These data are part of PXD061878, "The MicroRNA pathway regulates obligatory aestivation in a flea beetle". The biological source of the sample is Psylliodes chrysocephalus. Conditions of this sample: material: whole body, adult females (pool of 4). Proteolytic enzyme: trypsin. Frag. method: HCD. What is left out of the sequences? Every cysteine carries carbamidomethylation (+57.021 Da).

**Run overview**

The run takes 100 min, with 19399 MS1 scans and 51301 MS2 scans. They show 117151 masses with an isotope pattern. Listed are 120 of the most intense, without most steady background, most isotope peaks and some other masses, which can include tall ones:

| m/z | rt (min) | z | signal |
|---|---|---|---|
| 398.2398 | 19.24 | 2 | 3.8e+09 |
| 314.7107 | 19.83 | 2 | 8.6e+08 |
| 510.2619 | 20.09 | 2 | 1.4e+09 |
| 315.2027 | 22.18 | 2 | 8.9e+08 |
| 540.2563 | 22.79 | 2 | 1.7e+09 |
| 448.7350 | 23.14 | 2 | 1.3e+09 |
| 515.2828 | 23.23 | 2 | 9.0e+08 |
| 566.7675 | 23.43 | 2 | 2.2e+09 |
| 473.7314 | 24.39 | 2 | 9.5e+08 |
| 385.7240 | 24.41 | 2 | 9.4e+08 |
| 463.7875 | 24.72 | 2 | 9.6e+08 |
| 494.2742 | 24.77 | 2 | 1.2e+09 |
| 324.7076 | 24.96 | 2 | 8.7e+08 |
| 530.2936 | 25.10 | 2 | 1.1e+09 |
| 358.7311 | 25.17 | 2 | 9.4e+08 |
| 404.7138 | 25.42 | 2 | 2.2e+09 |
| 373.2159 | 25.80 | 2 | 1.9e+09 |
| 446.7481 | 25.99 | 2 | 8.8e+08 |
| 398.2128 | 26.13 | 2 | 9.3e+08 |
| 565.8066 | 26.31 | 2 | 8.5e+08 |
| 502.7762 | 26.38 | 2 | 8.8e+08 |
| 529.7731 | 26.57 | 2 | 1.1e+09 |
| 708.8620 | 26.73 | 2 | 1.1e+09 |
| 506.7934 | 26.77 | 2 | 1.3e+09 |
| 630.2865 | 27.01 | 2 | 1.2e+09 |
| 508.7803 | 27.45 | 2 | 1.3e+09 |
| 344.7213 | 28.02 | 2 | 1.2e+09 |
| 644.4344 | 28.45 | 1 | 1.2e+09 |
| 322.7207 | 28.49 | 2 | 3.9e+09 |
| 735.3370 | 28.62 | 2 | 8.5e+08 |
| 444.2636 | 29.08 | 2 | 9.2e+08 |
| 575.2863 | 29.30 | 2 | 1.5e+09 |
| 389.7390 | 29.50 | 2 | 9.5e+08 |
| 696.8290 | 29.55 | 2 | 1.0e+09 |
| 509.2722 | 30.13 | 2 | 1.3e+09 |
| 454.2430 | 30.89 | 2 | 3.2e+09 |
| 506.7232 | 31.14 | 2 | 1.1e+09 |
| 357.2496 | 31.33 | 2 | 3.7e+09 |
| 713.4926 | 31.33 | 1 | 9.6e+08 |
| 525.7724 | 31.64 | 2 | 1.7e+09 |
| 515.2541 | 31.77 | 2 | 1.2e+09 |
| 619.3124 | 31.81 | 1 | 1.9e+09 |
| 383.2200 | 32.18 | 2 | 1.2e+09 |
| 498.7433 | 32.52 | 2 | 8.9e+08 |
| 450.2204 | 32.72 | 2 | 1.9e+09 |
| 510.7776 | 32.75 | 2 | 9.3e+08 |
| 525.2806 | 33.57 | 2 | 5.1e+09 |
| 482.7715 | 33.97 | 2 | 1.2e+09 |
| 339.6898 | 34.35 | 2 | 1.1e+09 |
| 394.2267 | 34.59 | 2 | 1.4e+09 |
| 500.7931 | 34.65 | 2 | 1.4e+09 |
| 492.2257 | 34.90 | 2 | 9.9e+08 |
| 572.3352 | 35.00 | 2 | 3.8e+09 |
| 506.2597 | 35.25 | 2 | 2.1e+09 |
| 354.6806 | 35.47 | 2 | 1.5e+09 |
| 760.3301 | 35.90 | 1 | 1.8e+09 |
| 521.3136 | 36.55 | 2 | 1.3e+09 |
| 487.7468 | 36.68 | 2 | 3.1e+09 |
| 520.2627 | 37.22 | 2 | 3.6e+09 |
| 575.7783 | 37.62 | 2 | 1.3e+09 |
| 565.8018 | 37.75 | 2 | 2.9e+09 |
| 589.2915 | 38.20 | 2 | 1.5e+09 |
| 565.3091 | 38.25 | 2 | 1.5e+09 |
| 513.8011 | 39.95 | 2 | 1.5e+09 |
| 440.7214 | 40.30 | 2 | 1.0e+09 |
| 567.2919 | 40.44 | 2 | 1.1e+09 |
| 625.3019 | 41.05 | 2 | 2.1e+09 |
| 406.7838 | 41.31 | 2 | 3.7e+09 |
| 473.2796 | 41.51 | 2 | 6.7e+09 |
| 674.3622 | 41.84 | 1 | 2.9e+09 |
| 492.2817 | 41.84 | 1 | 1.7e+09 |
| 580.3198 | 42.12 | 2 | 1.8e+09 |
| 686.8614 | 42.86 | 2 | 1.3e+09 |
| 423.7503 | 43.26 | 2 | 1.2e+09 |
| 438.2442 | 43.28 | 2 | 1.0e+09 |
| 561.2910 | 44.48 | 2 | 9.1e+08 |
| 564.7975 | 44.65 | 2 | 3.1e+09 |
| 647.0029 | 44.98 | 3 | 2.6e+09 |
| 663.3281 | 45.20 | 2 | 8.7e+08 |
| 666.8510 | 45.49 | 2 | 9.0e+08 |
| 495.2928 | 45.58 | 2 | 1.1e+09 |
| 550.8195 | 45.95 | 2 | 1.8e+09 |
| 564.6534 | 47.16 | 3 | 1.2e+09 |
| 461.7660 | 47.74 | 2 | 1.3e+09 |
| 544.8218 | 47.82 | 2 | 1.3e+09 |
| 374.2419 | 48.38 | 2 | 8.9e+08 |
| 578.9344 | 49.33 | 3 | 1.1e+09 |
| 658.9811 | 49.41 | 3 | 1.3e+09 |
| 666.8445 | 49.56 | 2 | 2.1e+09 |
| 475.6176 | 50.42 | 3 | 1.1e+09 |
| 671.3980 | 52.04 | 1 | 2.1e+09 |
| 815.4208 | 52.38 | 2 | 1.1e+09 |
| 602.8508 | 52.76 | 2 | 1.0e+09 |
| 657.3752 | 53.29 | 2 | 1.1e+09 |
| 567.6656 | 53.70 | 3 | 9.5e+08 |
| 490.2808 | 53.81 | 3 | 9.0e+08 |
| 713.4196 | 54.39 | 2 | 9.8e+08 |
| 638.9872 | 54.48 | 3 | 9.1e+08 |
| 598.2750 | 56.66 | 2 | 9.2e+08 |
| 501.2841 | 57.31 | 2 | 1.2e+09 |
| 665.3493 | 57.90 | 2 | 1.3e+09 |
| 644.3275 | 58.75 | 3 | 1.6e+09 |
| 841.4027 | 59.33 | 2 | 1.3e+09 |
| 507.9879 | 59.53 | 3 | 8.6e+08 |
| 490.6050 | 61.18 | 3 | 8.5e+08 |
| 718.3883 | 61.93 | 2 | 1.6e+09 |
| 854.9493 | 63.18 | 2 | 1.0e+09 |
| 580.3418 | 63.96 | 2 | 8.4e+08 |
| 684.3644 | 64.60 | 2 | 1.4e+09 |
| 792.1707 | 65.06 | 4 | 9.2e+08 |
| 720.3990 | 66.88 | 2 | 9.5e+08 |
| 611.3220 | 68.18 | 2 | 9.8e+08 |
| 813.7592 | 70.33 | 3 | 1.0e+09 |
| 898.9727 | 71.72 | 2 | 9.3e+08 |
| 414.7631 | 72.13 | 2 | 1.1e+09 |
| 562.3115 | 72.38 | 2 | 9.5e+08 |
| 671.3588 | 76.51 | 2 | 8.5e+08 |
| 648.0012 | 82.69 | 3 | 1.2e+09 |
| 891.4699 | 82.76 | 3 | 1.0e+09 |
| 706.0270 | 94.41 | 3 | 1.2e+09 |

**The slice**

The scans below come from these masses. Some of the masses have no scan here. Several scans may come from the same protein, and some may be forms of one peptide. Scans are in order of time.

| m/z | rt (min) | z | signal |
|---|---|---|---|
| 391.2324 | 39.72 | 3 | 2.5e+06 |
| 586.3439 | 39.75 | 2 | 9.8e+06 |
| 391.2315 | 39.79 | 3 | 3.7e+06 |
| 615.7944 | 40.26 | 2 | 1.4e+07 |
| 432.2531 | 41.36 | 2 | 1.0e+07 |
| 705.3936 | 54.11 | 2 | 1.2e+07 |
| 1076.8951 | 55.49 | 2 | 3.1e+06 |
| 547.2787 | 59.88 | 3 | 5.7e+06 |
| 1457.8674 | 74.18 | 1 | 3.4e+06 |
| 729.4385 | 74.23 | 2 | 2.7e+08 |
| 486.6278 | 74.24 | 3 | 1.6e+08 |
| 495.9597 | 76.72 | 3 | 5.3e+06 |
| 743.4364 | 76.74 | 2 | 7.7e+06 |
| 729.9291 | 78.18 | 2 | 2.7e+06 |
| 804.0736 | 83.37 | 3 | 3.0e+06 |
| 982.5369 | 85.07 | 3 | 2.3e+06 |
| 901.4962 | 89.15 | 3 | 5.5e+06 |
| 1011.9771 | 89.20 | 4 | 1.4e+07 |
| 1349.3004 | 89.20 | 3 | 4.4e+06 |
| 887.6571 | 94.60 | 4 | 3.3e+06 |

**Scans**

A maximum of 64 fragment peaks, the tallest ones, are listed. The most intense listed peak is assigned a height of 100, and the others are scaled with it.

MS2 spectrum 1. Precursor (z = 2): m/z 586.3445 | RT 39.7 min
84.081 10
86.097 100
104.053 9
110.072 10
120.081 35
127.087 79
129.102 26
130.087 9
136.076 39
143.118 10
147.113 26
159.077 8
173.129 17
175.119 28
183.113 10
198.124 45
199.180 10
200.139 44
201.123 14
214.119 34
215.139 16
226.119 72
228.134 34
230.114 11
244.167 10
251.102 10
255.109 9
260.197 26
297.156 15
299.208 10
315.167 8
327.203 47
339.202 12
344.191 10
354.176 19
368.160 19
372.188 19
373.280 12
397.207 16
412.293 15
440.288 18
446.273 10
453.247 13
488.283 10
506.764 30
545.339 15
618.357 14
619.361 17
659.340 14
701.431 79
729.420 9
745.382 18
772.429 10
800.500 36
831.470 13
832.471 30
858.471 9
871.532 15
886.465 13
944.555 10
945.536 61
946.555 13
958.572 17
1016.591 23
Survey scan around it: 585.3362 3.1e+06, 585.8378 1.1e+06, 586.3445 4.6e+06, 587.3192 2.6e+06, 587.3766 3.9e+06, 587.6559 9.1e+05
Interpretation: GGVSAVGVVLASR - very strong, 99%
Source protein: Trifunctional purine biosynthetic protein adenosine-3 (PSYICH_LOCUS6474, A0A9P0CQ12)
Identified fragments: 86.097 is Imm-L/I, 175.119 is y1, 214.119 is b3, 228.134 is AVG internal, 315.167 is GVSA internal, 327.203 is AVGV internal, 344.191 is a5, 354.176 is b5-H2O, 372.188 is b5, 446.273 is y4, 453.247 is b6-H2O, 545.339 is y5, 701.431 is y7, 800.500 is y8, 871.532 is y9, 958.572 is y10

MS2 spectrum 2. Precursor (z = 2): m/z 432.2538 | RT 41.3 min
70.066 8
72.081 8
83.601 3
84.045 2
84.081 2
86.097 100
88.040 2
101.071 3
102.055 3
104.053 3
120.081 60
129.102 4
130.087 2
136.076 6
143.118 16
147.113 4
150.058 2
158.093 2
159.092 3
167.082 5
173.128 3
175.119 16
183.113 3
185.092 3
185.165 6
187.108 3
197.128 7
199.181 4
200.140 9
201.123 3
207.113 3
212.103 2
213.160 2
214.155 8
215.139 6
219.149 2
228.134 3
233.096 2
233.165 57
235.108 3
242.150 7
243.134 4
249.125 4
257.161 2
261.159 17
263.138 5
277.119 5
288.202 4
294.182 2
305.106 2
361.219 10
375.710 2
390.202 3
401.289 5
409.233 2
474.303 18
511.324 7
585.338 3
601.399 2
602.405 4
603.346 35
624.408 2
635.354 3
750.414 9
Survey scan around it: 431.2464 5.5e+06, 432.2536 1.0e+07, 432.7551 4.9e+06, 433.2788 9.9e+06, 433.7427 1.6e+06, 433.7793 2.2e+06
Interpretation: LFELSVR - very strong, 98%
Source protein: Cytochrome P450 (PSYICH_LOCUS13005, A0A9P0GI85)
Identified fragments: 72.081 is Imm-V, 84.045 is Imm-E-H2O, 86.097 is Imm-L/I, 102.055 is Imm-E, 120.081 is Imm-F, 158.093 is y1-NH3, 173.128 is LS-CO internal, 175.119 is y1, 183.113 is LS-H2O internal, 187.108 is SV internal, 201.123 is LS internal, 215.139 is EL-CO internal, 233.165 is a2, 243.134 is EL internal, 249.125 is FE-CO internal, 257.161 is y2-NH3, 261.159 is b2, 277.119 is FE internal, 361.219 is y3, 375.710 is y6++, 390.202 is b3, 474.303 is y4, 585.338 is y5-H2O, 603.346 is y5, 750.414 is y6

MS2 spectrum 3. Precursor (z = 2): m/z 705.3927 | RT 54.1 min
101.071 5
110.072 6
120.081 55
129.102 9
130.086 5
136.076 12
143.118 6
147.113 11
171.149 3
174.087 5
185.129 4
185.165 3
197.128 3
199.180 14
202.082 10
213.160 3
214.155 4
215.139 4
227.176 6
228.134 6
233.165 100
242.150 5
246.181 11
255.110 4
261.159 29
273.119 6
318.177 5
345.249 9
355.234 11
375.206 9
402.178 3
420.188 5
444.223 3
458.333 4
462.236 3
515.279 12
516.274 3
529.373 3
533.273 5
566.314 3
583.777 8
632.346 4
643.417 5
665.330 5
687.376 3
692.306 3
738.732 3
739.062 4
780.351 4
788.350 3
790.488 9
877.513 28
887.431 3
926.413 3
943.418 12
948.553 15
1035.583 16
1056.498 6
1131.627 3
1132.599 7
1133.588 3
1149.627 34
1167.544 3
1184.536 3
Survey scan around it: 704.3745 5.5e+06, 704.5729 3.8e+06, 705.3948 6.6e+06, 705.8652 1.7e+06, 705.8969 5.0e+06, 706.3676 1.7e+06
Interpretation: FINSASFNALVVK - very strong, 99%
Source protein: Trifunctional purine biosynthetic protein adenosine-3 (PSYICH_LOCUS6474, A0A9P0CQ12)
Identified fragments: 120.081 is Imm-F, 129.102 is y1-H2O, 130.086 is y1-NH3, 147.113 is y1, 174.087 is NS-CO internal, 185.129 is AL internal, 185.165 is LV-CO internal, 202.082 is NS internal, 213.160 is LV internal, 228.134 is IN internal, 233.165 is a2, 246.181 is y2, 255.110 is NSA-H2O internal, 261.159 is b2, 273.119 is NSA internal, 345.249 is y3, 375.206 is b3, 420.188 is ASFN internal, 444.223 is b4-H2O, 458.333 is y4, 462.236 is b4, 529.373 is y5, 533.273 is b5, 566.314 is y11-H2O++, 643.417 is y6, 790.488 is y7, 877.513 is y8, 948.553 is y9, 1035.583 is y10, 1131.627 is y11-H2O, 1132.599 is y11-NH3, 1149.627 is y11

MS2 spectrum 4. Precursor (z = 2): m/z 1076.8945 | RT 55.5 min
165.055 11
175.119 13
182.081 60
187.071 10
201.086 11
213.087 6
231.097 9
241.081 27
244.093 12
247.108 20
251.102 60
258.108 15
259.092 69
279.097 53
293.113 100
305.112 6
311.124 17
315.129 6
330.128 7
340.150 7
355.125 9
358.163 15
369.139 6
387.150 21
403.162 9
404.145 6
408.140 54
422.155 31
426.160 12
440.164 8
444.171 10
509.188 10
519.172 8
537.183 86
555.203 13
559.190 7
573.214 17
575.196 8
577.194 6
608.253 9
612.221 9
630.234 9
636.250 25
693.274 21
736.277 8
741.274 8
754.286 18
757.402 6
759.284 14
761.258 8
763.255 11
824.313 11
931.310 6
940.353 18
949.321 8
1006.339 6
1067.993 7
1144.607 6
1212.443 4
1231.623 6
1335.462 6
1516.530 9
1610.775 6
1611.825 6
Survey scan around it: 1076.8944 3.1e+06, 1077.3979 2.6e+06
Interpretation: DYEEVGMDSGEGEGEGAEEY with an M+1 precursor - very strong, 99%
Source protein: Tubulin alpha chain (PSYICH_LOCUS8490, A0A9P0CXL6)
Identified fragments: 182.081 is y1, 187.071 is GE internal, 201.086 is AE internal, 231.097 is EE-CO internal, 241.081 is EE-H2O internal, 244.093 is GEG internal, 251.102 is a2, 258.108 is EGA internal, 259.092 is EE internal, 279.097 is b2, 293.113 is y2-H2O, 311.124 is y2, 315.129 is GEGA internal, 330.128 is AEE internal, 340.150 is EEV-H2O internal, 358.163 is EEV internal, 387.150 is EGAE internal, 403.162 is VGMD internal, 408.140 is b3, 422.155 is y3-H2O, 440.164 is y3, 509.188 is a4, 519.172 is b4-H2O, 537.183 is b4, 608.253 is a5, 636.250 is b5, 693.274 is b6, 736.277 is y7-H2O, 754.286 is y7, 824.313 is b7, 940.353 is y9, 1212.443 is b11, 1516.530 is y15

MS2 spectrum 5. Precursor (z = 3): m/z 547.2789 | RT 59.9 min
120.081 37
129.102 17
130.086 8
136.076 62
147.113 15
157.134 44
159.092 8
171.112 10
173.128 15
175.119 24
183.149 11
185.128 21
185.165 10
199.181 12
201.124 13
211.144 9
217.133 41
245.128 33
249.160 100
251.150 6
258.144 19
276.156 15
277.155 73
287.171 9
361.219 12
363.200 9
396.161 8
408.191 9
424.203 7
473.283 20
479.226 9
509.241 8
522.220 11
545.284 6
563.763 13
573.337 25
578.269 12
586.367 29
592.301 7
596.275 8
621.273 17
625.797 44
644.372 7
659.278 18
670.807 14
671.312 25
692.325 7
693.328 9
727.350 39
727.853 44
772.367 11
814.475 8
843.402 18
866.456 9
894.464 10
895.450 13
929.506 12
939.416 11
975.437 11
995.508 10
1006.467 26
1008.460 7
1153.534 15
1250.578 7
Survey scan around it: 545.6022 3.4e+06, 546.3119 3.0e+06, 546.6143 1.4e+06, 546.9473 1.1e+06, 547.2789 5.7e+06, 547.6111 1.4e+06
Interpretation: IYIPFYALHMDEK - very strong, 99%
Source protein: Cytochrome P450 (PSYICH_LOCUS13005, A0A9P0GI85)
Identified fragments: 120.081 is Imm-F, 129.102 is y1-H2O, 130.086 is y1-NH3, 136.076 is Imm-Y, 147.113 is y1, 249.160 is a2, 258.144 is y2-H2O, 276.156 is y2, 277.155 is b2, 408.191 is PFY internal, 479.226 is PFYA internal, 522.220 is y4, 625.797 is y10++, 659.278 is y5, 772.367 is y6, 843.402 is y7, 1006.467 is y8, 1153.534 is y9, 1250.578 is y10

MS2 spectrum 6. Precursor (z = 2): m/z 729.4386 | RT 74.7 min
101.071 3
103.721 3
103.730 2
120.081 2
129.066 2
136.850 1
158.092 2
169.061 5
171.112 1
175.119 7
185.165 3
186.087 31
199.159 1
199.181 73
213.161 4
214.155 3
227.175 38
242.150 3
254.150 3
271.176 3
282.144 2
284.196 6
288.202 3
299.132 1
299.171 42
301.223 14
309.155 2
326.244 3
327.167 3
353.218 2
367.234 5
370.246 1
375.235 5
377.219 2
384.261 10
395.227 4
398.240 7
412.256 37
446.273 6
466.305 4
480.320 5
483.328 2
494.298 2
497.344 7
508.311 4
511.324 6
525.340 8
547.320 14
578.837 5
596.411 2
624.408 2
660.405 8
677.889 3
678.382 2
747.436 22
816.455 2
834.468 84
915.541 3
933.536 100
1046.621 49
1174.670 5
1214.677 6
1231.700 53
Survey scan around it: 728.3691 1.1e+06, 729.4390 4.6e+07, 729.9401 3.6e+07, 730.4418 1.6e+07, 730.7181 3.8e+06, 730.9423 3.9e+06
Interpretation: LIGQIVSSITASLR - very strong, 99%
Source protein: Tubulin alpha chain (PSYICH_LOCUS8490, A0A9P0CXL6)
Identified fragments: 101.071 is Imm-Q, 158.092 is y1-NH3, 171.112 is IG internal, 175.119 is y1, 185.165 is IV-CO internal, 186.087 is GQ internal, 199.181 is a2, 213.161 is IV internal, 214.155 is QI-CO internal, 227.175 is b2, 242.150 is QI internal, 271.176 is y2-NH3, 284.196 is b3, 288.202 is y2, 299.171 is IGQ internal, 375.235 is y3, 384.261 is a4, 395.227 is b4-NH3, 398.240 is GQIV internal, 412.256 is b4, 446.273 is y4, 497.344 is a5, 508.311 is b5-NH3, 525.340 is b5, 547.320 is y5, 578.837 is y11-H2O++, 596.411 is a6, 624.408 is b6, 660.405 is y6, 747.436 is y7, 816.455 is y8-H2O, 834.468 is y8, 933.536 is y9, 1046.621 is y10, 1174.670 is y11, 1214.677 is y12-NH3, 1231.700 is y12

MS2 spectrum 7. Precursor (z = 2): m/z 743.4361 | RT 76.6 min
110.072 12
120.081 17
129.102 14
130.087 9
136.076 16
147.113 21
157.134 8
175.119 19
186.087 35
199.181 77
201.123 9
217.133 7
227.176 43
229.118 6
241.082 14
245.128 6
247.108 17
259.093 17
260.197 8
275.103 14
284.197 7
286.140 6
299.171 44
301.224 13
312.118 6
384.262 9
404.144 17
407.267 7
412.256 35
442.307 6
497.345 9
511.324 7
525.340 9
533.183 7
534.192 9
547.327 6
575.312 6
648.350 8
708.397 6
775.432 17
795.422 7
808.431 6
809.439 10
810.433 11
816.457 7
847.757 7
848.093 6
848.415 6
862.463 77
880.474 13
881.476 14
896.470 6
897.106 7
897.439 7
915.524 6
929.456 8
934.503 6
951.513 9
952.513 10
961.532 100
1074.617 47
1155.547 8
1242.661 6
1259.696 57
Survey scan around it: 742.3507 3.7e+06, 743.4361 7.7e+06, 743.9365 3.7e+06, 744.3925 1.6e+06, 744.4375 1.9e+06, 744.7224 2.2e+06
Interpretation: LIGQIVSSITAS(fo)LR - weak, 40% / LIGQIVSS(fo)ITASLR - very weak, 35% / LIGQIVSSIT(fo)ASLR - very weak, 15%
The fragments leave the site open.
Source protein: Tubulin alpha chain (PSYICH_LOCUS8490, A0A9P0CXL6)
Identified fragments for the leading candidate: 175.119 is y1, 186.087 is GQ internal, 199.181 is a2, 201.123 is SI internal, 227.176 is b2, 229.118 is S(fo)L internal, 284.197 is b3, 299.171 is IGQ internal, 384.262 is a4, 412.256 is b4, 497.345 is a5, 525.340 is b5, 575.312 is y5, 775.432 is y7, 862.463 is y8, 961.532 is y9, 1074.617 is y10, 1242.661 is y12-NH3, 1259.696 is y12

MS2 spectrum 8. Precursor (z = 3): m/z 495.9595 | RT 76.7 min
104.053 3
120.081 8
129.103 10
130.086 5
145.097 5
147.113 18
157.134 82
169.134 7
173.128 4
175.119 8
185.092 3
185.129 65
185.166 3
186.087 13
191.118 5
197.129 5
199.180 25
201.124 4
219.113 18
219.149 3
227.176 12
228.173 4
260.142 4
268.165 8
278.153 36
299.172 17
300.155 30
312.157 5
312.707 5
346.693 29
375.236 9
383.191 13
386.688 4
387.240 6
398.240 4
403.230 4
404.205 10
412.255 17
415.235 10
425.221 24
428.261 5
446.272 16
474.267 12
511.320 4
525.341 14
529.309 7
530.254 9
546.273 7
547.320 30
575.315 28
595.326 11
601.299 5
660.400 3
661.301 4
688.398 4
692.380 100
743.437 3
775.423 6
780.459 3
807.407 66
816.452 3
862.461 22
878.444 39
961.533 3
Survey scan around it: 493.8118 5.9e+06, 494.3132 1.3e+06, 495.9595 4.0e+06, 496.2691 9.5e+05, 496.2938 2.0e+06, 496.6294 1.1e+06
Interpretation: LIGQIVSSIT(fo)ASLR - very weak, 35% / LIGQIVSS(fo)ITASLR - very weak, 35% / LIGQIVSSITAS(fo)LR - very weak, 10%
The fragments leave the site open.
Source protein: Tubulin alpha chain (PSYICH_LOCUS8490, A0A9P0CXL6), if the peptide is right
Identified fragments for the leading candidate: 175.119 is y1, 199.180 is a2, 227.176 is b2, 375.236 is y3, 412.255 is b4, 428.261 is y4-H2O, 446.272 is y4, 525.341 is b5, 575.315 is y5, 688.398 is y6, 743.437 is precursor++, 775.423 is y7, 780.459 is b8-H2O, 862.461 is y8, 961.533 is y9

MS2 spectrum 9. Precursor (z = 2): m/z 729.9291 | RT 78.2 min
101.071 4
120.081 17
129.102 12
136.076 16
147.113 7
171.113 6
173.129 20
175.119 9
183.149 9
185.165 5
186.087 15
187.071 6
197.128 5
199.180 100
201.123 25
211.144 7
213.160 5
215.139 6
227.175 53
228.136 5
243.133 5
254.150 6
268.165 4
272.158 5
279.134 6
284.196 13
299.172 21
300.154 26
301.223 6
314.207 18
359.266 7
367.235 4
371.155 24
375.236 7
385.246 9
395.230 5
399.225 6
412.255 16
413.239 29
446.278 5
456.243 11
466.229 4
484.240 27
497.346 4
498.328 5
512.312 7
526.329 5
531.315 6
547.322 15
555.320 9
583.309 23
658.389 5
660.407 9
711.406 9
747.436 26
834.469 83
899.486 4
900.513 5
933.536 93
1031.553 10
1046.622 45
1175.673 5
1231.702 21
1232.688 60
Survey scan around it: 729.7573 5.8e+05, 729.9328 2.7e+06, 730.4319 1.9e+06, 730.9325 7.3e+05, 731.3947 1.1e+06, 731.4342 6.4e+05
Compared with scan 6, this peptide measures about 0.98 Da heavier. Recurring here: that scan's y3, y4, y5, y6, y7, y8, y9 and y10. Shifted by that mass: that scan's b4 to 413.239, b5 to 526.329, y11 to 1175.673, y12 to 1232.688.
Interpretation: LIGQ(deam)IVSSITASLR - very strong, 99%
Source protein: Tubulin alpha chain (PSYICH_LOCUS8490, A0A9P0CXL6)
Identified fragments: 171.113 is IG internal, 173.129 is SI-CO internal, 175.119 is y1, 185.165 is IV-CO internal, 187.071 is GQ(deam) internal, 197.128 is IT-H2O internal, 199.180 is a2, 201.123 is SI internal, 213.160 is IV internal, 215.139 is IT internal, 227.175 is b2, 243.133 is Q(deam)I internal, 284.196 is b3, 300.154 is IGQ(deam) internal, 375.236 is y3, 385.246 is a4, 395.230 is b4-H2O, 399.225 is GQ(deam)IV internal, 413.239 is b4, 446.278 is y4, 498.328 is a5, 526.329 is b5, 547.322 is y5, 660.407 is y6, 747.436 is y7, 834.469 is y8, 933.536 is y9, 1046.622 is y10, 1175.673 is y11, 1232.688 is y12

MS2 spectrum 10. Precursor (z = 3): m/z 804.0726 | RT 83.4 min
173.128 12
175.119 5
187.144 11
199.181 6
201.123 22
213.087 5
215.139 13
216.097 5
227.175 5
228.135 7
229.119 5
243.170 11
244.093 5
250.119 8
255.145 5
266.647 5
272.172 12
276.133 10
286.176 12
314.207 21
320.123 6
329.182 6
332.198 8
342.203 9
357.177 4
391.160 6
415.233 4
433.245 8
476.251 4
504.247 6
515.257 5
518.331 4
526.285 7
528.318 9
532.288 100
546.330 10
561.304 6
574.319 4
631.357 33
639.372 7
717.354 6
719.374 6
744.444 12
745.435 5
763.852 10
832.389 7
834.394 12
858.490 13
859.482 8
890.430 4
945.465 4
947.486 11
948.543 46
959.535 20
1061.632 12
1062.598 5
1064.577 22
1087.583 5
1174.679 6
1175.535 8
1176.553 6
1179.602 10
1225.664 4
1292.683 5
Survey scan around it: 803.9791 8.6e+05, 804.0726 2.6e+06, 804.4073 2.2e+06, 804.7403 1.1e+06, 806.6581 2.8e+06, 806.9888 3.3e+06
Interpretation: FDGALNVDLTEFQTNLVPYPR with an M+1 precursor - moderate, 80%
Source protein: Tubulin alpha chain (PSYICH_LOCUS8490, A0A9P0CXL6), if the peptide is right
Identified fragments: 175.119 is y1, 244.093 is DGA internal, 255.145 is y2-NH3, 266.647 is y4++, 272.172 is y2, 320.123 is b3, 329.182 is TNL internal, 357.177 is DGAL internal, 391.160 is b4, 476.251 is a5, 504.247 is b5, 515.257 is y4-NH3, 532.288 is y4, 631.357 is y5, 717.354 is b7, 744.444 is y6, 832.389 is b8, 858.490 is y7, 945.465 is b9, 959.535 is y8, 1087.583 is y9

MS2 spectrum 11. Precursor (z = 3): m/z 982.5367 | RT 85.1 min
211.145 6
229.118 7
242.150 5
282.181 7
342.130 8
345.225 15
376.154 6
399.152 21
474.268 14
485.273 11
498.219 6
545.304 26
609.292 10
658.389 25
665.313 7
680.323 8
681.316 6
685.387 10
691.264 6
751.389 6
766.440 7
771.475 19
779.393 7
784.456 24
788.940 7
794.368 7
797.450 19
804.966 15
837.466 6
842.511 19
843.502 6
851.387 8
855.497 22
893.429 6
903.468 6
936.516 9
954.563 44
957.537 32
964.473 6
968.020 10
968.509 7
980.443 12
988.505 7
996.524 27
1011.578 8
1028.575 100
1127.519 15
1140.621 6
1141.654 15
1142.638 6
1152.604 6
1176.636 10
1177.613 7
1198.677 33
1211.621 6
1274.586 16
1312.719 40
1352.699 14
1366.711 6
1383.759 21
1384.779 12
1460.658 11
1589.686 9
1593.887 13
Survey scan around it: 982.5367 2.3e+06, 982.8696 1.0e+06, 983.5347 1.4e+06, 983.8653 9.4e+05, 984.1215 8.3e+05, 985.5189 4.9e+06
Interpretation: DKQISLVAVGPEDPLANGIADALLAEGIR - very strong, 99%
Source protein: Trifunctional purine biosynthetic protein adenosine-3 (PSYICH_LOCUS6474, A0A9P0CQ12)
Identified fragments: 211.145 is PL internal, 242.150 is QI internal, 282.181 is PLA internal, 342.130 is PED internal, 345.225 is y3, 399.152 is GPED internal, 474.268 is y4, 485.273 is b4, 545.304 is y5, 658.389 is y6, 685.387 is b6, 766.440 is b7-H2O, 771.475 is y7, 784.456 is b7, 788.940 is y16-NH3++, 797.450 is y16++, 842.511 is y8, 855.497 is b8, 954.563 is b9, 957.537 is y9, 968.020 is y19++, 996.524 is y20++, 1011.578 is b10, 1028.575 is y10, 1141.654 is y11, 1198.677 is y12, 1312.719 is y13, 1352.699 is b13, 1383.759 is y14, 1593.887 is y16

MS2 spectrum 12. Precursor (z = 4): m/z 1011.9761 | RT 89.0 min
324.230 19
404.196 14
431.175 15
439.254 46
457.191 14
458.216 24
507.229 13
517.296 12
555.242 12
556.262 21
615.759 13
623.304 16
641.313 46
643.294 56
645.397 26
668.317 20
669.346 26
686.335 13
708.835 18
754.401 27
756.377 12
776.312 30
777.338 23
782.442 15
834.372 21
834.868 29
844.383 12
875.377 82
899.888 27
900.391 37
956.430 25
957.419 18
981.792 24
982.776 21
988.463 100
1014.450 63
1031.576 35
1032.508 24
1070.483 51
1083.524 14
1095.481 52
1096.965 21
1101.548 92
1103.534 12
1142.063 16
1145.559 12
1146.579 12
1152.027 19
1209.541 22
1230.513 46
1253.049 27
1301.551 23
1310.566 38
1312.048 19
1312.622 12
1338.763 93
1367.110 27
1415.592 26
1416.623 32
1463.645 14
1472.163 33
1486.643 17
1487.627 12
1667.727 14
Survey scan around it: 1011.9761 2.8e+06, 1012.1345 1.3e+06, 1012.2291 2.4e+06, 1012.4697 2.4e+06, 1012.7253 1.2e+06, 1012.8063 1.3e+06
Interpretation: FGDPETEVILPLLDSDLYDIMNSCCDGTLDKQEIK with an M+1 precursor - very strong, 99%
Source protein: Trifunctional purine biosynthetic protein adenosine-3 (PSYICH_LOCUS6474, A0A9P0CQ12)
Identified fragments: 324.230 is ILP internal, 431.175 is LDSD internal, 439.254 is PLLD internal, 457.191 is PETE internal, 517.296 is y4, 556.262 is PETEV internal, 641.313 is PLLDSD internal, 645.397 is y5, 669.346 is PETEVI internal, 776.312 is b7, 777.338 is y13++, 834.372 is y14++, 834.868 is y14++ M+1, 875.377 is b8, 899.888 is y15++, 900.391 is y15++ M+1, 956.430 is y16++, 981.792 is y25+++, 988.463 is b9, 1031.576 is y9, 1083.524 is b10-H2O, 1095.481 is y18++, 1101.548 is b10, 1146.579 is y10, 1152.027 is y19++, 1209.541 is y20++, 1253.049 is y21++, 1301.551 is y22-H2O++, 1310.566 is y22++, 1367.110 is y23++, 1463.645 is y25-NH3++, 1472.163 is y25++, 1667.727 is y14

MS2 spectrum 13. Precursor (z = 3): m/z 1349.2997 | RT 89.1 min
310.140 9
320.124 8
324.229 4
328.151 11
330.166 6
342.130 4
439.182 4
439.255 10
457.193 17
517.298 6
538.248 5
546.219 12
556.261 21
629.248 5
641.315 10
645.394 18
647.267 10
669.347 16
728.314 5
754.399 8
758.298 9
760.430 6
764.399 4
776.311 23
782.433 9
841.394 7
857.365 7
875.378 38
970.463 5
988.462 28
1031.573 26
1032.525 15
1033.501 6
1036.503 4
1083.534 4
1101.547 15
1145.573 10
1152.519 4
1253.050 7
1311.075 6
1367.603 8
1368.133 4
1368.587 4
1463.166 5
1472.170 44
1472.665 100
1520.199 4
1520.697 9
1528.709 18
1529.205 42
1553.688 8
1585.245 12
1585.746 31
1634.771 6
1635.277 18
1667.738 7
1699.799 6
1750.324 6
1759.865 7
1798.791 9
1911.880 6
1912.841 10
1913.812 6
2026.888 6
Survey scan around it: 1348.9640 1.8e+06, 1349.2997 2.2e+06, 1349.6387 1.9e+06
Interpretation: FGDPETEVILPLLDSDLYDIMN(deam)SCCDGTLDKQEIK with an M+1 precursor - weak, 50% / FGDPETEVILPLLDSDLYDIMNSCCDGTLDKQEIK with an M+2 precursor - very weak, 35%
Either deamidation, or the instrument picked a heavier isotope.
Source protein: Trifunctional purine biosynthetic protein adenosine-3 (PSYICH_LOCUS6474, A0A9P0CQ12)
Identified fragments for the leading candidate: 310.140 is PET-H2O internal, 320.124 is b3, 324.229 is ILP internal, 328.151 is PET internal, 330.166 is TEV internal, 342.130 is DPE internal, 439.255 is PLLD internal, 457.193 is PETE internal, 517.298 is y4, 546.219 is b5, 556.261 is PETEV internal, 641.315 is PLLDSD internal, 645.394 is y5, 647.267 is b6, 669.347 is PETEVI internal, 758.298 is b7-H2O, 776.311 is b7, 857.365 is b8-H2O, 875.378 is b8, 988.462 is b9, 1031.573 is y9, 1083.534 is b10-H2O, 1101.547 is b10, 1152.519 is y19++, 1367.603 is y23++, 1472.665 is y25++, 1520.199 is y26-H2O++, 1520.697 is y26-NH3++, 1529.205 is y26++, 1553.688 is y13, 1585.746 is y27++, 1635.277 is y28++, 1699.799 is y29++, 1750.324 is y30++, 1911.880 is y33-H2O++, 1912.841 is y16

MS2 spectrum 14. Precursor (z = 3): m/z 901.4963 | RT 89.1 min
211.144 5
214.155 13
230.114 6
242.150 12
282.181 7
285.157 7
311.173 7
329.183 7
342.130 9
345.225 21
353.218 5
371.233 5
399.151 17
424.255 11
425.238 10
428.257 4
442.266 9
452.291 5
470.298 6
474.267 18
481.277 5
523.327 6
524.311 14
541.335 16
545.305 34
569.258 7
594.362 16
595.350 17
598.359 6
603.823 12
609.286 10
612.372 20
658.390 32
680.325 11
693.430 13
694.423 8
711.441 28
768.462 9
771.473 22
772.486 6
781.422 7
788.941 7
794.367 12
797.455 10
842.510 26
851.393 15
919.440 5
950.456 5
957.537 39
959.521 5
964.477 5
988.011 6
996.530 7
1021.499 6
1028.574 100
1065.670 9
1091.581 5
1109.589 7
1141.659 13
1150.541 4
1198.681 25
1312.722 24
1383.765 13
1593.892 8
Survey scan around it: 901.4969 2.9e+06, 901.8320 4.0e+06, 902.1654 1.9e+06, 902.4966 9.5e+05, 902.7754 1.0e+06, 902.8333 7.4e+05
Relative to scan 11, this peptide measures about 243.12 Da lighter. Shared peaks include scan 11's y10, y11, y12, y13, y14, y16, y16++ and y20++. Shifted by that mass: scan 11's b4 to 242.150 (b2 here), b6 to 442.266 (b4 here), b7 to 541.335 (b5 here), b8 to 612.372 (b6 here), b9 to 711.441 (b7 here).
Interpretation: QISLVAVGPEDPLANGIADALLAEGIR - very strong, 99%
Source protein: Trifunctional purine biosynthetic protein adenosine-3 (PSYICH_LOCUS6474, A0A9P0CQ12)
Identified fragments: 211.144 is PL internal, 214.155 is a2, 242.150 is b2, 282.181 is PLA internal, 285.157 is NGI internal, 311.173 is b3-H2O, 329.183 is b3, 342.130 is PED internal, 345.225 is y3, 399.151 is GPED internal, 424.255 is b4-H2O, 425.238 is b4-NH3, 442.266 is b4, 474.267 is y4, 523.327 is b5-H2O, 524.311 is b5-NH3, 541.335 is b5, 545.305 is y5, 594.362 is b6-H2O, 595.350 is b6-NH3, 612.372 is b6, 658.390 is y6, 693.430 is b7-H2O, 711.441 is b7, 768.462 is b8, 771.473 is y7, 788.941 is y16-NH3++, 797.455 is y16++, 842.510 is y8, 957.537 is y9, 988.011 is y20-NH3++, 996.530 is y20++, 1028.574 is y10, 1091.581 is b11-H2O, 1109.589 is b11, 1141.659 is y11, 1198.681 is y12, 1312.722 is y13, 1383.765 is y14, 1593.892 is y16

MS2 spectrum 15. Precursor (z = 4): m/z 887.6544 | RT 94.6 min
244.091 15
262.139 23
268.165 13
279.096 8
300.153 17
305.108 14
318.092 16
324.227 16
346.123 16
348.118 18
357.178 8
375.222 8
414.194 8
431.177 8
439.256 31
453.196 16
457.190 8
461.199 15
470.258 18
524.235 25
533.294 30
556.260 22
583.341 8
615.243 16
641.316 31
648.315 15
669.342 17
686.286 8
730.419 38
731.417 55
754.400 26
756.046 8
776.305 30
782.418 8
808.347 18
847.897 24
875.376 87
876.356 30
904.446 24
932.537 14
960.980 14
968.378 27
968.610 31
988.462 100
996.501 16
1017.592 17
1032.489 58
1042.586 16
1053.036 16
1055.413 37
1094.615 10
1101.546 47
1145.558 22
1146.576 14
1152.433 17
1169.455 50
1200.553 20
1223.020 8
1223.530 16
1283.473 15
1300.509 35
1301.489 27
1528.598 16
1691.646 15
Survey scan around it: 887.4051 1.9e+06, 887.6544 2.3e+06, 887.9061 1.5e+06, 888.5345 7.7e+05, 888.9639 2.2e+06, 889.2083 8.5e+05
Interpretation: FGDPETEVILPLLDSDLYDIMNSCCDGTLDK with an M+2 precursor - very strong, 99%
Source protein: Trifunctional purine biosynthetic protein adenosine-3 (PSYICH_LOCUS6474, A0A9P0CQ12)
Identified fragments: 262.139 is y2, 318.092 is DSD internal, 324.227 is ILP internal, 375.222 is y3, 431.177 is LDSD internal, 439.256 is PLLD internal, 457.190 is PETE internal, 533.294 is y5, 556.260 is PETEV internal, 641.316 is PLLDSD internal, 648.315 is y6, 669.342 is PETEVI internal, 776.305 is b7, 808.347 is y7, 875.376 is b8, 968.378 is y8, 988.462 is b9, 1055.413 is y9, 1101.546 is b10, 1152.433 is y10-NH3, 1169.455 is y10, 1223.020 is y21++, 1223.530 is y21++ M+1, 1283.473 is y11-NH3, 1300.509 is y11, 1528.598 is y13, 1691.646 is y14

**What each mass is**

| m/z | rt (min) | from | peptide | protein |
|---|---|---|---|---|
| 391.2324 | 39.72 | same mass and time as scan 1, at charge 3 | GGVSAVGVVLASR | Trifunctional purine biosynthetic protein adenosine-3 (A0A9P0CQ12) |
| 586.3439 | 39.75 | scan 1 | GGVSAVGVVLASR | Trifunctional purine biosynthetic protein adenosine-3 (A0A9P0CQ12) |
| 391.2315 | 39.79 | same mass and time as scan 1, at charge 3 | GGVSAVGVVLASR | Trifunctional purine biosynthetic protein adenosine-3 (A0A9P0CQ12) |
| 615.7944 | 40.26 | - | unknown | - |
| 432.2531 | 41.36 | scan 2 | LFELSVR | Cytochrome P450 (A0A9P0GI85) |
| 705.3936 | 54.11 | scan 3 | FINSASFNALVVK | Trifunctional purine biosynthetic protein adenosine-3 (A0A9P0CQ12) |
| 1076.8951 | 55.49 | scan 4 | DYEEVGMDSGEGEGEGAEEY with an M+1 precursor | Tubulin alpha chain (A0A9P0CXL6) |
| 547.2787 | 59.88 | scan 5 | IYIPFYALHMDEK | Cytochrome P450 (A0A9P0GI85) |
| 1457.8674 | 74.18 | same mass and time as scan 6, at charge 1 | LIGQIVSSITASLR | Tubulin alpha chain (A0A9P0CXL6) |
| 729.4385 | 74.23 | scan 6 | LIGQIVSSITASLR | Tubulin alpha chain (A0A9P0CXL6) |
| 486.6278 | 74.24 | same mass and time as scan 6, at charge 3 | LIGQIVSSITASLR | Tubulin alpha chain (A0A9P0CXL6) |
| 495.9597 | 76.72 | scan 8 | LIGQIVSSIT(fo)ASLR (only a guess) | Tubulin alpha chain (A0A9P0CXL6), if the peptide is right |
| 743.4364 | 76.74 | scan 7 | LIGQIVSSITAS(fo)LR (site uncertain) | Tubulin alpha chain (A0A9P0CXL6) |
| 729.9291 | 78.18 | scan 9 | LIGQ(deam)IVSSITASLR | Tubulin alpha chain (A0A9P0CXL6) |
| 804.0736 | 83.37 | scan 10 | FDGALNVDLTEFQTNLVPYPR with an M+1 precursor (uncertain) | Tubulin alpha chain (A0A9P0CXL6), if the peptide is right |
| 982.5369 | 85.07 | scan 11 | DKQISLVAVGPEDPLANGIADALLAEGIR | Trifunctional purine biosynthetic protein adenosine-3 (A0A9P0CQ12) |
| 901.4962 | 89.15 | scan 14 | QISLVAVGPEDPLANGIADALLAEGIR | Trifunctional purine biosynthetic protein adenosine-3 (A0A9P0CQ12) |
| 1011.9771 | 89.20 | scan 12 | FGDPETEVILPLLDSDLYDIMNSCCDGTLDKQEIK with an M+1 precursor | Trifunctional purine biosynthetic protein adenosine-3 (A0A9P0CQ12) |
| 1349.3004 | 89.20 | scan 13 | FGDPETEVILPLLDSDLYDIMN(deam)SCCDGTLDKQEIK with an M+1 precursor (uncertain) | Trifunctional purine biosynthetic protein adenosine-3 (A0A9P0CQ12) |
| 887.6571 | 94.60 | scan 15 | FGDPETEVILPLLDSDLYDIMNSCCDGTLDK with an M+2 precursor | Trifunctional purine biosynthetic protein adenosine-3 (A0A9P0CQ12) |

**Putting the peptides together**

- Scans 1, 3, 11, 12, 13, 14 and 15: 6 peptides of Trifunctional purine biosynthetic protein adenosine-3 (PSYICH_LOCUS6474, A0A9P0CQ12). These scans cover residues 64-92, 136-148, 293-327 and 330-342 of its 1004 residues.
- Scans 2 and 5: 2 peptides of Cytochrome P450 (PSYICH_LOCUS13005, A0A9P0GI85). These scans cover residues 212-218 and 400-412 of its 505 residues.
- Scans 4, 6, 7 and 9: 2 peptides of Tubulin alpha chain (PSYICH_LOCUS8490, A0A9P0CXL6). These scans cover residues 230-243 and 431-450 of its 450 residues. Scans 8 and 10 may belong here too.